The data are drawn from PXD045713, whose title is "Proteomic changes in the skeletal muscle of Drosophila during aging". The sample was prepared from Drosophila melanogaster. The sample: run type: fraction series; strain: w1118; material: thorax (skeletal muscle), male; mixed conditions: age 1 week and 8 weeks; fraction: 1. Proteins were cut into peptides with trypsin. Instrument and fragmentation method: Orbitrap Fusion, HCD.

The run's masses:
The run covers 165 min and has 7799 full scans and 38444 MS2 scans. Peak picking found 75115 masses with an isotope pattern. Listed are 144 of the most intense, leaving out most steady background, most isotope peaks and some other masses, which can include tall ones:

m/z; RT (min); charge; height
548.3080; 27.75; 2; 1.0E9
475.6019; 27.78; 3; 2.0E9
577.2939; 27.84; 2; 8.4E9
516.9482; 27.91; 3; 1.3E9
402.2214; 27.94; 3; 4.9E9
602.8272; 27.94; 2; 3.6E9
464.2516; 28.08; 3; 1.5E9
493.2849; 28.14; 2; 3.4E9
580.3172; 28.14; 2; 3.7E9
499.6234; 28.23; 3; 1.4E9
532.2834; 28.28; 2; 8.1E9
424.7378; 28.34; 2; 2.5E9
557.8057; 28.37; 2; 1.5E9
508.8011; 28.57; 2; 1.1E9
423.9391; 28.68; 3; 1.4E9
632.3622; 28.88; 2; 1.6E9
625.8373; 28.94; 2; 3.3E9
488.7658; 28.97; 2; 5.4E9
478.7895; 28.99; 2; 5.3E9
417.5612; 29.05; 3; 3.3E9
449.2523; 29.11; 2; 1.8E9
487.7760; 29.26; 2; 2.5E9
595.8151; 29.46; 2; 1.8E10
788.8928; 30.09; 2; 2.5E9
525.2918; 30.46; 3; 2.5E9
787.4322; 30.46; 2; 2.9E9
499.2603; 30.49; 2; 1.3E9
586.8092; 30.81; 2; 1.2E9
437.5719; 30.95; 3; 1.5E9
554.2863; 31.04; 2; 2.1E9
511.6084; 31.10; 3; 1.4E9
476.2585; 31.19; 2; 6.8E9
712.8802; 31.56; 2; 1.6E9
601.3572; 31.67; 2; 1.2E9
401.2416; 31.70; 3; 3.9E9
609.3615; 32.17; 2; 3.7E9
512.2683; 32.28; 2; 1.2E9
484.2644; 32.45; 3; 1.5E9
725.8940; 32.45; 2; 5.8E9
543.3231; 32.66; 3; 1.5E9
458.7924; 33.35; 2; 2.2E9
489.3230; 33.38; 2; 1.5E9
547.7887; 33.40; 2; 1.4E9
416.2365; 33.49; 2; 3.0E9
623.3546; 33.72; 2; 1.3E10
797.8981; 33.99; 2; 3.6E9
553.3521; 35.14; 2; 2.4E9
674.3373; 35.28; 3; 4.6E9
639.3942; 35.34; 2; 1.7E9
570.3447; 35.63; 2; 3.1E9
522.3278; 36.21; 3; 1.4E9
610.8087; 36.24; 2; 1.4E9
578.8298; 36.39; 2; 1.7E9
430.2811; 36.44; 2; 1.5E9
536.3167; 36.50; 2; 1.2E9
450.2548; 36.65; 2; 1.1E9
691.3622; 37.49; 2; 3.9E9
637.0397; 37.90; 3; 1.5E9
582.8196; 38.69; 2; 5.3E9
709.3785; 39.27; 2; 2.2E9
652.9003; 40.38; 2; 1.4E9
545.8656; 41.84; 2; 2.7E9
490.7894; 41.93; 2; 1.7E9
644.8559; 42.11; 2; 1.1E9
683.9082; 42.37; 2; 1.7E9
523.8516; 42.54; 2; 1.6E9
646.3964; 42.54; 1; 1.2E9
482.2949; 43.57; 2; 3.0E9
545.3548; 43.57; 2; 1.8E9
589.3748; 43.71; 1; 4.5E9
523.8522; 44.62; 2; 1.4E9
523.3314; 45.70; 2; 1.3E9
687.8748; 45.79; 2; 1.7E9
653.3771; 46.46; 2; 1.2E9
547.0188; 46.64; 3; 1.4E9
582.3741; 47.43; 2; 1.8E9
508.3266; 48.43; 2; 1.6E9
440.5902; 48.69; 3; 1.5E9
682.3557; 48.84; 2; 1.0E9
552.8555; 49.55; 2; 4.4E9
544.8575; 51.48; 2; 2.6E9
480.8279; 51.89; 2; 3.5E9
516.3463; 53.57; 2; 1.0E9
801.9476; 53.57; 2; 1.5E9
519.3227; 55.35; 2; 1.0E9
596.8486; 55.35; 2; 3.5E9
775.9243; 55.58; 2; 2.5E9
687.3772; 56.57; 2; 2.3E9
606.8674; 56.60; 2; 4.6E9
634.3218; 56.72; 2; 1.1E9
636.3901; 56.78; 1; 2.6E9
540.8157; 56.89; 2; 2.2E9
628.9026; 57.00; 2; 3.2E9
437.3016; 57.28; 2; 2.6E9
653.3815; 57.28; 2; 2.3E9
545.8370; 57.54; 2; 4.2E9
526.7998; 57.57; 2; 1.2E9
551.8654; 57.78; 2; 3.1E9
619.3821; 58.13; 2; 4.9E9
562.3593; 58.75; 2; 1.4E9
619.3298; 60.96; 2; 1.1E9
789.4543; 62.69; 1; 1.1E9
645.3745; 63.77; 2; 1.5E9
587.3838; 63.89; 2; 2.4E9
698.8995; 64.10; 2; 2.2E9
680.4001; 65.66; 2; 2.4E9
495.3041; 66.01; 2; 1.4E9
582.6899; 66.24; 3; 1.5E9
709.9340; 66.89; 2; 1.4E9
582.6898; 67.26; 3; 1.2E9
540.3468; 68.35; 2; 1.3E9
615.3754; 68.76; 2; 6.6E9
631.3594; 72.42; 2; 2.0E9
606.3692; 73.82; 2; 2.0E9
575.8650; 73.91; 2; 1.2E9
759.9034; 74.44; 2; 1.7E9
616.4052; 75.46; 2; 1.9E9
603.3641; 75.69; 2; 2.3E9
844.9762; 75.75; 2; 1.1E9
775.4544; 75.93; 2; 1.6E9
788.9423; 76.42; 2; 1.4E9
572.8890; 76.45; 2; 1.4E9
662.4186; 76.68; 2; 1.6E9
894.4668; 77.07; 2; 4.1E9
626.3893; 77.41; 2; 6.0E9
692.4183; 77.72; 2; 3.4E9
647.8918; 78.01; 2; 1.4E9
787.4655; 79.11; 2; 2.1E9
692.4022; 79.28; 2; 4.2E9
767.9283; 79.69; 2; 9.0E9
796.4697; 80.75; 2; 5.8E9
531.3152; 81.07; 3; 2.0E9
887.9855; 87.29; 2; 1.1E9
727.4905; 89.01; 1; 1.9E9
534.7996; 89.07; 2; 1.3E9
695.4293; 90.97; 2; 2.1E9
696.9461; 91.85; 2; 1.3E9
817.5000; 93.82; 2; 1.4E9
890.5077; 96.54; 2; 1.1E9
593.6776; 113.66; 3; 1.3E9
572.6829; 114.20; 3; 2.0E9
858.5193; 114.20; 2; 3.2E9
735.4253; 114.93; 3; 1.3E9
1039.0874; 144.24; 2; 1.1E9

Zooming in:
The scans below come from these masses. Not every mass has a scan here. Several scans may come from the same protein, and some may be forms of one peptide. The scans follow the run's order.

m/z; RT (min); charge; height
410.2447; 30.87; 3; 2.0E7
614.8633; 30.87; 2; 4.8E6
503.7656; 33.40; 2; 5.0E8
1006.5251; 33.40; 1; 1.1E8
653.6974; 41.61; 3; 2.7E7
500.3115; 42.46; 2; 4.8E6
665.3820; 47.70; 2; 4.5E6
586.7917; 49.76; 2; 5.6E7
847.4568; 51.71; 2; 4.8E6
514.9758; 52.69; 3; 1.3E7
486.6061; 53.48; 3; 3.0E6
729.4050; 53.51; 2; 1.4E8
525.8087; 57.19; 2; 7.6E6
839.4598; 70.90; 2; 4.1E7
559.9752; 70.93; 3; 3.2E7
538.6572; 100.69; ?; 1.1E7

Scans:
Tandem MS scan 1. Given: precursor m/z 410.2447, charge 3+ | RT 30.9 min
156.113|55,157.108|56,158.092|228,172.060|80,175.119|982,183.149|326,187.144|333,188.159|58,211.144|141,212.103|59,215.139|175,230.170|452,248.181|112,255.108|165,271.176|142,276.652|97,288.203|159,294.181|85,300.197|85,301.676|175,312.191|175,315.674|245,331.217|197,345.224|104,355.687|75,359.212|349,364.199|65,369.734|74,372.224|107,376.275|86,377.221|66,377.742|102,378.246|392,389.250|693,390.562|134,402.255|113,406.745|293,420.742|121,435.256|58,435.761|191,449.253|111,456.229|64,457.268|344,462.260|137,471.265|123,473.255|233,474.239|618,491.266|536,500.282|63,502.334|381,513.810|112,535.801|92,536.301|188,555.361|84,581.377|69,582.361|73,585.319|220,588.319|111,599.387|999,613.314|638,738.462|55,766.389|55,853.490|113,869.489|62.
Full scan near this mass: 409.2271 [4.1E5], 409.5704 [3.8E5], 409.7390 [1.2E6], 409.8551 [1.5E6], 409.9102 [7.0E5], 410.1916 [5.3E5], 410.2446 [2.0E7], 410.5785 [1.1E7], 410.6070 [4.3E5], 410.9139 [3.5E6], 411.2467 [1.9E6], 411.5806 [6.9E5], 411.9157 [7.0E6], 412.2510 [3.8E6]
Identified fragments:
- 175.119: y1
- 288.203: y2
- 389.250: y3
- 502.334: y4
- 599.387: y5
- 300.197: y5 2+
- 378.246: y6 2+
- 435.761: y7 2+
- 359.212: b1
- 474.239: b2
- 315.674: b3 2+
- 364.199: b4 2+
- 420.742: b5 2+
- 471.265: b6 2+
- 157.108: y1-H2O
- 158.092: y1-NH3
- 271.176: y2-NH3
- 372.224: y3-NH3
- 581.377: y5-H2O
- 582.361: y5-NH3
- 738.462: y6-NH3
- 369.734: y6-NH3 2+
- 853.490: y7-NH3
- 456.229: b2-H2O
- 613.314: b3-NH3
- 355.687: b4-NH3 2+
- 462.260: b6-H2O 2+
- 331.217: a1
- 183.149: internal PI-CO
- 187.144: internal IT-CO
- 211.144: internal PI
- 215.139: internal IT
- 294.181: internal PIT-H2O
- 312.191: internal PIT
- 230.170: cleaved tag
Suggested sequence: (tmt)-EDRPITIR (99%)

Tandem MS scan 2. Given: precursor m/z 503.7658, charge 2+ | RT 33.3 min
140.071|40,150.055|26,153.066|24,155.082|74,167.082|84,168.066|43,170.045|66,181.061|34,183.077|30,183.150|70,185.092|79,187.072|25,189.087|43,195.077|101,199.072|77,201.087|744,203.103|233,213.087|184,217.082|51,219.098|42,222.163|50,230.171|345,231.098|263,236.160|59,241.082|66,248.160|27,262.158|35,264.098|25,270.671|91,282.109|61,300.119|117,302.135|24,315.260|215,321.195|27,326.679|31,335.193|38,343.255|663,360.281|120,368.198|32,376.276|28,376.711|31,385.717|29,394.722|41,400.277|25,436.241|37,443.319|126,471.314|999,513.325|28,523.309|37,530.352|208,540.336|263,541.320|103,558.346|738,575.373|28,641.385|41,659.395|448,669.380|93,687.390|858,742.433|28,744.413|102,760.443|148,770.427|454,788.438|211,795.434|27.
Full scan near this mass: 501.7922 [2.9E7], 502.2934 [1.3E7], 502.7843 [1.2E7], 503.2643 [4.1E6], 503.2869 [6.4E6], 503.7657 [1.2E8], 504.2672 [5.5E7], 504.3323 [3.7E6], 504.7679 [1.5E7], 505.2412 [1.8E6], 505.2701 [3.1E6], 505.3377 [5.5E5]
Identified fragments:
- 219.098: y2
- 343.255: b1
- 471.314: b2
- 558.346: b3
- 687.390: b4
- 788.438: b5
- 201.087: y2-H2O
- 302.135: y3-H2O
- 540.336: b3-H2O
- 541.320: b3-NH3
- 669.380: b4-H2O
- 770.427: b5-H2O
- 315.260: a1
- 443.319: a2
- 530.352: a3
- 659.395: a4
- 760.443: a5
- 189.087: internal SE-CO
- 199.072: internal SE-H2O
- 203.103: internal ET-CO
- 213.087: internal ET-H2O
- 217.082: internal SE
- 231.098: internal ET
- 230.171: cleaved tag
Suggested sequence: (tmt)-LQSETEA (90%)

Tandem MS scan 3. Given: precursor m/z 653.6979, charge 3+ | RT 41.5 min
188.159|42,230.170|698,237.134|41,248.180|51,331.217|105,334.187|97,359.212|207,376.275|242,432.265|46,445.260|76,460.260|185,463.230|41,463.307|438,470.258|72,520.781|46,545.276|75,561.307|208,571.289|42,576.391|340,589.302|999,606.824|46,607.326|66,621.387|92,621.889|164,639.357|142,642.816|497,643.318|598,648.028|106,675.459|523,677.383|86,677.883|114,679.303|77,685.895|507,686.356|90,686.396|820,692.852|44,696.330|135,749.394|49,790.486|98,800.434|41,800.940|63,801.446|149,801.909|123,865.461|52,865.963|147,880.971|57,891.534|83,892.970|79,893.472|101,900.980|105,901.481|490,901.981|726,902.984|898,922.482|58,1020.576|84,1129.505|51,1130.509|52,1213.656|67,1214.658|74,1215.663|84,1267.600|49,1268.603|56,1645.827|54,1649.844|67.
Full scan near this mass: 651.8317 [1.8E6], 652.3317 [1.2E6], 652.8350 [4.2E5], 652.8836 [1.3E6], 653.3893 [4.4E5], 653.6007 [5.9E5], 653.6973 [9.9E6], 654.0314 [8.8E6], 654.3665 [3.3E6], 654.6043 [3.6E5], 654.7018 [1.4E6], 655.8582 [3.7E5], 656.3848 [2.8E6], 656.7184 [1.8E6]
Identified fragments:
- 376.275: y1
- 463.307: y2
- 576.391: y3
- 675.459: y4
- 790.486: y5
- 891.534: y6
- 1020.576: y7
- 685.895: y10 2+
- 800.940: y12 2+
- 359.212: b1
- 460.260: b2
- 589.302: b3
- 686.356: b4
- 470.258: b6 2+
- 642.816: b9 2+
- 677.383: y10-NH3 2+
- 571.289: b3-H2O
- 922.482: b6-NH3
- 1267.600: b9-NH3
- 331.217: a1
- 432.265: a2
- 561.307: a3
- 648.028: parent-NH3 3+
- 696.330: internal PPRETD
- 230.170: cleaved tag
- 643.318: b9 2+ iso1
- 677.883: y10-NH3 2+ iso1
- 686.396: y10 2+ iso1
- 1268.603: b9-NH3 iso1
Suggested sequence: (tmt)-ETEPPRETDVLSK(tmt) (99%)

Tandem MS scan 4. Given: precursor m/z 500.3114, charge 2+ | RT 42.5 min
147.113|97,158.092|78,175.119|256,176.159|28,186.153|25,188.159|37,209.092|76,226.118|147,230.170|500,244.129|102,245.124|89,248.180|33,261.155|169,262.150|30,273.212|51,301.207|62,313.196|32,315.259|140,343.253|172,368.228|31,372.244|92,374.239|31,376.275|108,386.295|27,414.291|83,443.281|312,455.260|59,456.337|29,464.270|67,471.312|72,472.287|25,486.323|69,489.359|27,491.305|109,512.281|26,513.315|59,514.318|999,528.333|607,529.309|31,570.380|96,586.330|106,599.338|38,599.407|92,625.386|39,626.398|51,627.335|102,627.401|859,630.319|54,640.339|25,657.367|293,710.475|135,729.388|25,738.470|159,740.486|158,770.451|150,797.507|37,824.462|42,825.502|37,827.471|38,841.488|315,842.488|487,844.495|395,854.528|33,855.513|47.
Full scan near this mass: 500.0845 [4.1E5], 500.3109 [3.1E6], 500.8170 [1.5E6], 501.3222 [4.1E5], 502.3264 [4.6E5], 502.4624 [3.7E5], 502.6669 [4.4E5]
Identified fragments:
- 175.119: y1
- 262.150: y2
- 472.287: y4
- 529.309: y5
- 586.330: y6
- 657.367: y7
- 343.253: b1
- 414.291: b2
- 471.312: b3
- 528.333: b4
- 625.386: b5
- 738.470: b6
- 825.502: b7
- 158.092: y1-NH3
- 245.124: y2-NH3
- 455.260: y4-NH3
- 512.281: y5-NH3
- 640.339: y7-NH3
- 315.259: a1
- 386.295: a2
- 710.475: a6
- 797.507: a7
- 491.305: parent-H2O 2+
- 230.170: cleaved tag
Suggested sequence: (tmt)-LAGGPLSR (99%)

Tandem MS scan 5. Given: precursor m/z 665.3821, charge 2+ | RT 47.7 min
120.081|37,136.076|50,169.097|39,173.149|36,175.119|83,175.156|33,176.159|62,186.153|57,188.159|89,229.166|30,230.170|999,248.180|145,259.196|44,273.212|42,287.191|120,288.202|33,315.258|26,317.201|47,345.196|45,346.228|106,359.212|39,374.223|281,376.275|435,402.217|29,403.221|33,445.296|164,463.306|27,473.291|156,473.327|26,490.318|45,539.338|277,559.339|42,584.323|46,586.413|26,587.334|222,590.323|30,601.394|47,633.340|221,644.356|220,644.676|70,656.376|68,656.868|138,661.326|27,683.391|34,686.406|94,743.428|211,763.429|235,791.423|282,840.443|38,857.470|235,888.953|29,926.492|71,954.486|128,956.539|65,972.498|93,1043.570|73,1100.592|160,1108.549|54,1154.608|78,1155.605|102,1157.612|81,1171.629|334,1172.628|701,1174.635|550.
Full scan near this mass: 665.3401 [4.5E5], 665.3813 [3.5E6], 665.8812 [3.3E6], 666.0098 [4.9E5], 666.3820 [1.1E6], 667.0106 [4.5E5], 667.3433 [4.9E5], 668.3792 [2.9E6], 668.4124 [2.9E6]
Identified fragments:
- 376.275: y1
- 539.338: y2
- 686.406: y3
- 743.428: y4
- 857.470: y5
- 956.539: y6
- 1043.570: y7
- 287.191: b1
- 374.223: b2
- 473.291: b3
- 587.334: b4
- 644.356: b5
- 791.423: b6
- 954.486: b7
- 840.443: y5-NH3
- 259.196: a1
- 346.228: a2
- 445.296: a3
- 559.339: a4
- 763.429: a6
- 926.492: a7
- 656.376: parent-H2O 2+
- 656.868: parent-NH3 2+
- 120.081: immonium F
- 136.076: immonium Y
- 230.170: cleaved tag
Suggested sequence: (tmt)-GSVNGFYK(tmt) (99%)

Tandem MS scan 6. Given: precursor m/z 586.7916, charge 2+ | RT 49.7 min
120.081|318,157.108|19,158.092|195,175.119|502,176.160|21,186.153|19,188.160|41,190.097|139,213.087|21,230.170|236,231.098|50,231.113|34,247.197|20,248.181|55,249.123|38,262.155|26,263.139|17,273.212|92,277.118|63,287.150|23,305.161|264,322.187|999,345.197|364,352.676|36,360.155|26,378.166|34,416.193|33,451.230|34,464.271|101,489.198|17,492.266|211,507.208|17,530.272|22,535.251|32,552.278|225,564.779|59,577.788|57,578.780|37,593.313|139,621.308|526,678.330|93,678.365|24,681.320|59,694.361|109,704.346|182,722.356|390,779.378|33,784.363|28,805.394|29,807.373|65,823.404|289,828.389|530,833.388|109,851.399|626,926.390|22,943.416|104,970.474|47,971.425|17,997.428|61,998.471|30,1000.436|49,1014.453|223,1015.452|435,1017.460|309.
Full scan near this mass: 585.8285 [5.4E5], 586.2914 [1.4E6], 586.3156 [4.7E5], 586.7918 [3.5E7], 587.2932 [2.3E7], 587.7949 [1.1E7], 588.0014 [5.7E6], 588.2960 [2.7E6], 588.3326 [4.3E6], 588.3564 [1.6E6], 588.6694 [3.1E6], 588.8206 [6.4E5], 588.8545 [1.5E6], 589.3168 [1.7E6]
Identified fragments:
- 175.119: y1
- 322.187: y2
- 451.230: y3
- 552.278: y4
- 681.320: y5
- 828.389: y6
- 345.197: b1
- 492.266: b2
- 621.308: b3
- 722.356: b4
- 851.399: b5
- 998.471: b6
- 157.108: y1-H2O
- 158.092: y1-NH3
- 305.161: y2-NH3
- 535.251: y4-NH3
- 704.346: b4-H2O
- 833.388: b5-H2O
- 464.271: a2
- 593.313: a3
- 694.361: a4
- 823.404: a5
- 970.474: a6
- 577.788: parent-H2O 2+
- 213.087: internal ET-H2O
- 231.098: internal ET
- 249.123: internal FE-CO
- 277.118: internal FE
- 360.155: internal FET-H2O
- 378.166: internal FET
- 507.208: internal FETE
- 120.081: immonium F
- 230.170: cleaved tag
Suggested sequence: (tmt)-DFETEFR (99%)

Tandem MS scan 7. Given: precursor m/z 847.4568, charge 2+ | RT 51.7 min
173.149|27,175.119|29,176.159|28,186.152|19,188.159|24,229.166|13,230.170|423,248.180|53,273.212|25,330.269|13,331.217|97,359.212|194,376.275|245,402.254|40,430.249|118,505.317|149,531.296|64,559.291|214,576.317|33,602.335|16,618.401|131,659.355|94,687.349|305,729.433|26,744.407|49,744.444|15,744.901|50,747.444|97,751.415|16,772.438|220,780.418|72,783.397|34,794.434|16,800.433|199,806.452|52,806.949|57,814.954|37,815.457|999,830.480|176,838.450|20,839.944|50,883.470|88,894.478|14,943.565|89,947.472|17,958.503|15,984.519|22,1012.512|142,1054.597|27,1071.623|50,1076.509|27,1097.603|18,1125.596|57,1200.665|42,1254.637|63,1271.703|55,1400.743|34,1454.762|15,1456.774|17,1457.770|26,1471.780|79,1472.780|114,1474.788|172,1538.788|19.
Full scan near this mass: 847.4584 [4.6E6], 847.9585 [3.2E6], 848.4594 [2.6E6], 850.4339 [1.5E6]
Identified fragments:
- 376.275: y1
- 505.317: y2
- 618.401: y3
- 747.444: y4
- 894.478: y5
- 359.212: b1
- 430.249: b2
- 559.291: b3
- 687.349: b4
- 800.433: b5
- 947.472: b6
- 1076.509: b7
- 729.433: y4-H2O
- 830.480: y5-CH4SO
- 943.565: y6-CH4SO
- 1071.623: y7-CH4SO
- 1200.665: y8-CH4SO
- 1271.703: y9-CH4SO
- 659.355: y9-H2O 2+
- 883.470: b6-CH4SO
- 1012.512: b7-CH4SO
- 1125.596: b8-CH4SO
- 1254.637: b9-CH4SO
- 331.217: a1
- 402.254: a2
- 531.296: a3
- 772.438: a5
- 815.457: parent-CH4SO 2+
- 838.450: parent-H2O 2+
- 230.170: cleaved tag
Suggested sequence: (tmt)-EAEQLM(ox)EIEK(tmt) (99%)

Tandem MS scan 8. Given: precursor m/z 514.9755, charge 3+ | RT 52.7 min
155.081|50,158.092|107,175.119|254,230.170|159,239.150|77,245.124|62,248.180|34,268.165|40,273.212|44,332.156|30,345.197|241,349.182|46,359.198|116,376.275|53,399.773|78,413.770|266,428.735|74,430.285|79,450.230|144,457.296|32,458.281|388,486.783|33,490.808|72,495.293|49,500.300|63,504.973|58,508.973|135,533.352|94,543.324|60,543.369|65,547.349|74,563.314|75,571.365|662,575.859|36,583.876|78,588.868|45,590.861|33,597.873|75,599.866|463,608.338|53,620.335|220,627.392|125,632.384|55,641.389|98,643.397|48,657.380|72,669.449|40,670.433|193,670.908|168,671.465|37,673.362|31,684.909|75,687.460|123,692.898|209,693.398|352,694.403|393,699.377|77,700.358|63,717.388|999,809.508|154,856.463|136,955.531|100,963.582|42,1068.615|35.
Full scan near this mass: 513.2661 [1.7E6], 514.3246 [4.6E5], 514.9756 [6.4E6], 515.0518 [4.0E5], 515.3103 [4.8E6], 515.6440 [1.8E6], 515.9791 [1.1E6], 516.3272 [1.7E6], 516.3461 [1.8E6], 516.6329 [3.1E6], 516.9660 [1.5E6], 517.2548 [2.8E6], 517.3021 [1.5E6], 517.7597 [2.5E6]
Identified fragments:
- 175.119: y1
- 349.182: y3
- 450.230: y4
- 563.314: y5
- 620.335: y6
- 717.388: y7
- 359.198: y7 2+
- 486.783: y9 2+
- 543.324: y10 2+
- 599.866: y11 2+
- 345.197: b1
- 458.281: b2
- 571.365: b3
- 670.433: b4
- 413.770: b5 2+
- 490.808: b7 2+
- 547.349: b8 2+
- 597.873: b9 2+
- 641.389: b10 2+
- 684.909: b11 2+
- 158.092: y1-NH3
- 245.124: y2-NH3
- 332.156: y3-NH3
- 699.377: y7-H2O
- 700.358: y7-NH3
- 856.463: y8-NH3
- 428.735: y8-NH3 2+
- 955.531: y9-NH3
- 1068.615: y10-NH3
- 590.861: y11-H2O 2+
- 809.508: b5-NH3
- 963.582: b7-NH3
- 588.868: b9-H2O 2+
- 632.384: b10-H2O 2+
- 430.285: a2
- 543.369: a3
- 508.973: parent-H2O 3+
- 155.081: internal PG
- 268.165: internal PGL
- 230.170: cleaved tag
Suggested sequence: (tmt)-DLLVRPGLTSSR (99%)

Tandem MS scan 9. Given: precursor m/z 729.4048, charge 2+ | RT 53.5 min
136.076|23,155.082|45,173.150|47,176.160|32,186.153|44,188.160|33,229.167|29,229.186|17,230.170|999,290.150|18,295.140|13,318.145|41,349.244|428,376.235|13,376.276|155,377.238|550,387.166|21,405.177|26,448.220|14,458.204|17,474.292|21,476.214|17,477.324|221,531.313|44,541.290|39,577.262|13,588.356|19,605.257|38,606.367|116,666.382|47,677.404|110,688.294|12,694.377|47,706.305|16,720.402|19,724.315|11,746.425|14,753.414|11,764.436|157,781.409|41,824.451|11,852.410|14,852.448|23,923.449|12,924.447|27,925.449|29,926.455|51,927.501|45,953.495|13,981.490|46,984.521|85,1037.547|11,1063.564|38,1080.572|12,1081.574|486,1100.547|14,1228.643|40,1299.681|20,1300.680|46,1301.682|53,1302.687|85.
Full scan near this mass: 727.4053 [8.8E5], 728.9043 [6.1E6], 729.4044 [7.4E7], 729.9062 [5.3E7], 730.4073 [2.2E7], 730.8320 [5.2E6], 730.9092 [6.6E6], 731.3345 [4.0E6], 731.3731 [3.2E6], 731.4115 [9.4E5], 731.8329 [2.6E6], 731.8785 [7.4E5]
Identified fragments:
- 376.276: y1
- 477.324: y2
- 606.367: y3
- 677.404: y4
- 764.436: y5
- 927.501: y6
- 984.521: y7
- 1081.574: y8
- 541.290: y8 2+
- 377.238: b1
- 474.292: b2
- 531.313: b3
- 694.377: b4
- 781.409: b5
- 852.448: b6
- 981.490: b7
- 588.356: y3-H2O
- 746.425: y5-H2O
- 1063.564: y8-H2O
- 349.244: a1
- 666.382: a4
- 753.414: a5
- 824.451: a6
- 953.495: a7
- 720.402: parent-H2O 2+
- 155.082: internal PG
- 318.145: internal PGY
- 405.177: internal PGYS
- 476.214: internal PGYSA
- 605.257: internal PGYSAE
- 136.076: immonium Y
- 230.170: cleaved tag
Suggested sequence: (tmt)-FPGYSAETK(tmt) (99%)

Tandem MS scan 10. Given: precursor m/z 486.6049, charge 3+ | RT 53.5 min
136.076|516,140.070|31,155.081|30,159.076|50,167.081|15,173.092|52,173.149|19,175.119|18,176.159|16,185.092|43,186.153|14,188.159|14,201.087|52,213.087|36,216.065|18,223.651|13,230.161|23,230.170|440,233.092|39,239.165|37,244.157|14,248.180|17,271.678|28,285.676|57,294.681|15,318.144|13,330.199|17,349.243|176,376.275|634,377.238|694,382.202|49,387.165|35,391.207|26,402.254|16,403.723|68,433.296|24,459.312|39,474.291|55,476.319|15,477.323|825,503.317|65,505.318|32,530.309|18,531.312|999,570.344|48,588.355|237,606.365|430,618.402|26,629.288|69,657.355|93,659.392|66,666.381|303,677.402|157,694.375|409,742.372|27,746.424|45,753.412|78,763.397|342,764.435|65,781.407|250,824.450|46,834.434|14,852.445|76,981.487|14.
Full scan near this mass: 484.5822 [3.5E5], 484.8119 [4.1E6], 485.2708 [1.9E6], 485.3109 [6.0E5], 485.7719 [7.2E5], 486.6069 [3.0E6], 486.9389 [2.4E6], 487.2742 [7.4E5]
Same neutral mass as scan 9, in a different charge state and at about the same time. Recurring here: scan 9's b5, b6, b7, y1, y2, y3, y4 and y5.
Identified fragments:
- 376.275: y1
- 477.323: y2
- 239.165: y2 2+
- 606.365: y3
- 677.402: y4
- 764.435: y5
- 377.238: b1
- 474.291: b2
- 531.312: b3
- 694.375: b4
- 781.407: b5
- 852.445: b6
- 981.487: b7
- 459.312: y2-H2O
- 230.161: y2-H2O 2+
- 588.355: y3-H2O
- 294.681: y3-H2O 2+
- 659.392: y4-H2O
- 330.199: y4-H2O 2+
- 746.424: y5-H2O
- 763.397: b5-H2O
- 834.434: b6-H2O
- 349.243: a1
- 503.317: a3
- 666.381: a4
- 753.412: a5
- 824.450: a6
- 155.081: internal PG
- 159.076: internal SA
- 173.092: internal AE-CO
- 201.087: internal AE
- 318.144: internal PGY
- 136.076: immonium Y
- 230.170: cleaved tag
Suggested sequence: (tmt)-FPGYSAETK(tmt) (99%)

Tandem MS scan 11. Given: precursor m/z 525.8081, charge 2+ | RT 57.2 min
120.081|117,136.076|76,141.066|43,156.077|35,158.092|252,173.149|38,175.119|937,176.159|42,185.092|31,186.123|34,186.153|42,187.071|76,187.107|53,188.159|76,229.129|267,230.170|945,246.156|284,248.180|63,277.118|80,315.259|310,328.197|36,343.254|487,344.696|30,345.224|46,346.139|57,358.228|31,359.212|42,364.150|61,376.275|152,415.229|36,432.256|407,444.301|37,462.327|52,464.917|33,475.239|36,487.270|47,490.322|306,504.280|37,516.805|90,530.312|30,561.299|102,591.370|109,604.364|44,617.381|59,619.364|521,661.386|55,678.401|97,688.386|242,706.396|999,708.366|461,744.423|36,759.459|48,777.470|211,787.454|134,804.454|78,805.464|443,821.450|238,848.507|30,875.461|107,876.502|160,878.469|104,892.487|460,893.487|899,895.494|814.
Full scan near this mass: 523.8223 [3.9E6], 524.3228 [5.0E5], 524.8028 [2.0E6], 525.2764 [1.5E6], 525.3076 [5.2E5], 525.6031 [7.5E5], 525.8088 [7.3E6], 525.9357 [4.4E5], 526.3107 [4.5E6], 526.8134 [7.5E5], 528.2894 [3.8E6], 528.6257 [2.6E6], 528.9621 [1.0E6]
Identified fragments:
- 175.119: y1
- 246.156: y2
- 345.224: y3
- 432.256: y4
- 561.299: y5
- 708.366: y6
- 343.254: b1
- 490.322: b2
- 619.364: b3
- 706.396: b4
- 805.464: b5
- 876.502: b6
- 158.092: y1-NH3
- 229.129: y2-NH3
- 328.197: y3-NH3
- 415.229: y4-NH3
- 688.386: b4-H2O
- 787.454: b5-H2O
- 315.259: a1
- 462.327: a2
- 591.370: a3
- 678.401: a4
- 777.470: a5
- 848.507: a6
- 516.805: parent-H2O 2+
- 187.107: internal SV
- 277.118: internal FE
- 346.139: internal FES-H2O
- 364.150: internal FES
- 120.081: immonium F
- 230.170: cleaved tag
Suggested sequence: (tmt)-LFESVAR (99%)

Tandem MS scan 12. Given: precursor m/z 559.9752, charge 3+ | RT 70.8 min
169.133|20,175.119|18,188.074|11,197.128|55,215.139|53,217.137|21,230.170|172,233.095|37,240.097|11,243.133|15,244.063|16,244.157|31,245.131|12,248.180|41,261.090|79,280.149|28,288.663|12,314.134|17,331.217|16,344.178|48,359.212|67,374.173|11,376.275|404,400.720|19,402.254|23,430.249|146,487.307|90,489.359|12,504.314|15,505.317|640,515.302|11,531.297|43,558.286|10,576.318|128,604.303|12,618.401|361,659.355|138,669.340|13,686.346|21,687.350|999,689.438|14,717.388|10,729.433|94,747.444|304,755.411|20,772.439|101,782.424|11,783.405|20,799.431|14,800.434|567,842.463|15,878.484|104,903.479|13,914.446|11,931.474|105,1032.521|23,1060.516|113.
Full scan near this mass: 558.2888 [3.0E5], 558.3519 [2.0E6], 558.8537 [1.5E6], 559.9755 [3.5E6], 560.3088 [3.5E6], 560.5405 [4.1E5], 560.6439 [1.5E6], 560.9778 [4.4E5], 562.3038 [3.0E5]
Relative to scan 7, this peptide measures about 16.00 Da lighter. Shared peaks include scan 7's b1, b2, b4, b5, y1, y2, y3 and y4. Moved by the same mass: scan 7's b6 to 931.474, b7 to 1060.516, y5 to 878.484.
Identified fragments:
- 376.275: y1
- 505.317: y2
- 618.401: y3
- 747.444: y4
- 878.484: y5
- 359.212: b1
- 430.249: b2
- 687.350: b4
- 800.434: b5
- 931.474: b6
- 1060.516: b7
- 487.307: y2-H2O
- 244.157: y2-H2O 2+
- 729.433: y4-H2O
- 669.340: b4-H2O
- 782.424: b5-H2O
- 783.405: b5-NH3
- 914.446: b6-NH3
- 331.217: a1
- 402.254: a2
- 531.297: a3
- 659.355: a4
- 772.439: a5
- 903.479: a6
- 1032.521: a7
- 215.139: internal EI-CO
- 217.137: internal LM-CO
- 233.095: internal ME-CO
- 243.133: internal EI
- 245.131: internal LM
- 261.090: internal ME
- 374.173: internal LME
- 230.170: cleaved tag
Suggested sequence: (tmt)-EAEQLMEIEK(tmt) (99%)

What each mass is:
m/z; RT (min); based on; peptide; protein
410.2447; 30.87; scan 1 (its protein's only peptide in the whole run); (tmt)-EDRPITIR; Vps28 (rests on one peptide)
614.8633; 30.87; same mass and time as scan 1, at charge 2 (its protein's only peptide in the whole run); (tmt)-EDRPITIR; Vps28 (rests on one peptide)
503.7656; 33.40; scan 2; (tmt)-LQSETEA; RpL5
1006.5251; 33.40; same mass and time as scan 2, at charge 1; (tmt)-LQSETEA; RpL5
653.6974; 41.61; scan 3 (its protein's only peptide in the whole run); (tmt)-ETEPPRETDVLSK(tmt); Fkbp59 (rests on one peptide)
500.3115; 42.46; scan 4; (tmt)-LAGGPLSR; Idua
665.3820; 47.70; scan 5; (tmt)-GSVNGFYK(tmt); Idua
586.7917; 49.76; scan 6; (tmt)-DFETEFR; Stam
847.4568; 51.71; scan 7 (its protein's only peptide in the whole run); (tmt)-EAEQLM(ox)EIEK(tmt); RIC-3 (rests on one peptide)
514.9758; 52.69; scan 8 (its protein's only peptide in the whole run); (tmt)-DLLVRPGLTSSR; PGAP1 (rests on one peptide)
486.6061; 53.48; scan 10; (tmt)-FPGYSAETK(tmt); RpL5
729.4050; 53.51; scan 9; (tmt)-FPGYSAETK(tmt); RpL5
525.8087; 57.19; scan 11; (tmt)-LFESVAR; Not1
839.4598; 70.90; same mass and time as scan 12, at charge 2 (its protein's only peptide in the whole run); (tmt)-EAEQLMEIEK(tmt); RIC-3 (rests on one peptide)
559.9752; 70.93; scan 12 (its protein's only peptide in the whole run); (tmt)-EAEQLMEIEK(tmt); RIC-3 (rests on one peptide)
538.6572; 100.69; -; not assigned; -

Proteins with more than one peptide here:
- Scans 2, 9 and 10: 2 peptides of Large ribosomal subunit protein uL18 (RpL5, Q9W5R8). These scans cover residues 180-188 and 293-299 of its 299 residues.
- Scans 4 and 5: 2 peptides of Alpha-L-iduronidase (Idua, Q9VKJ8). These scans cover residues 328-335 and 607-614 of its 636 residues.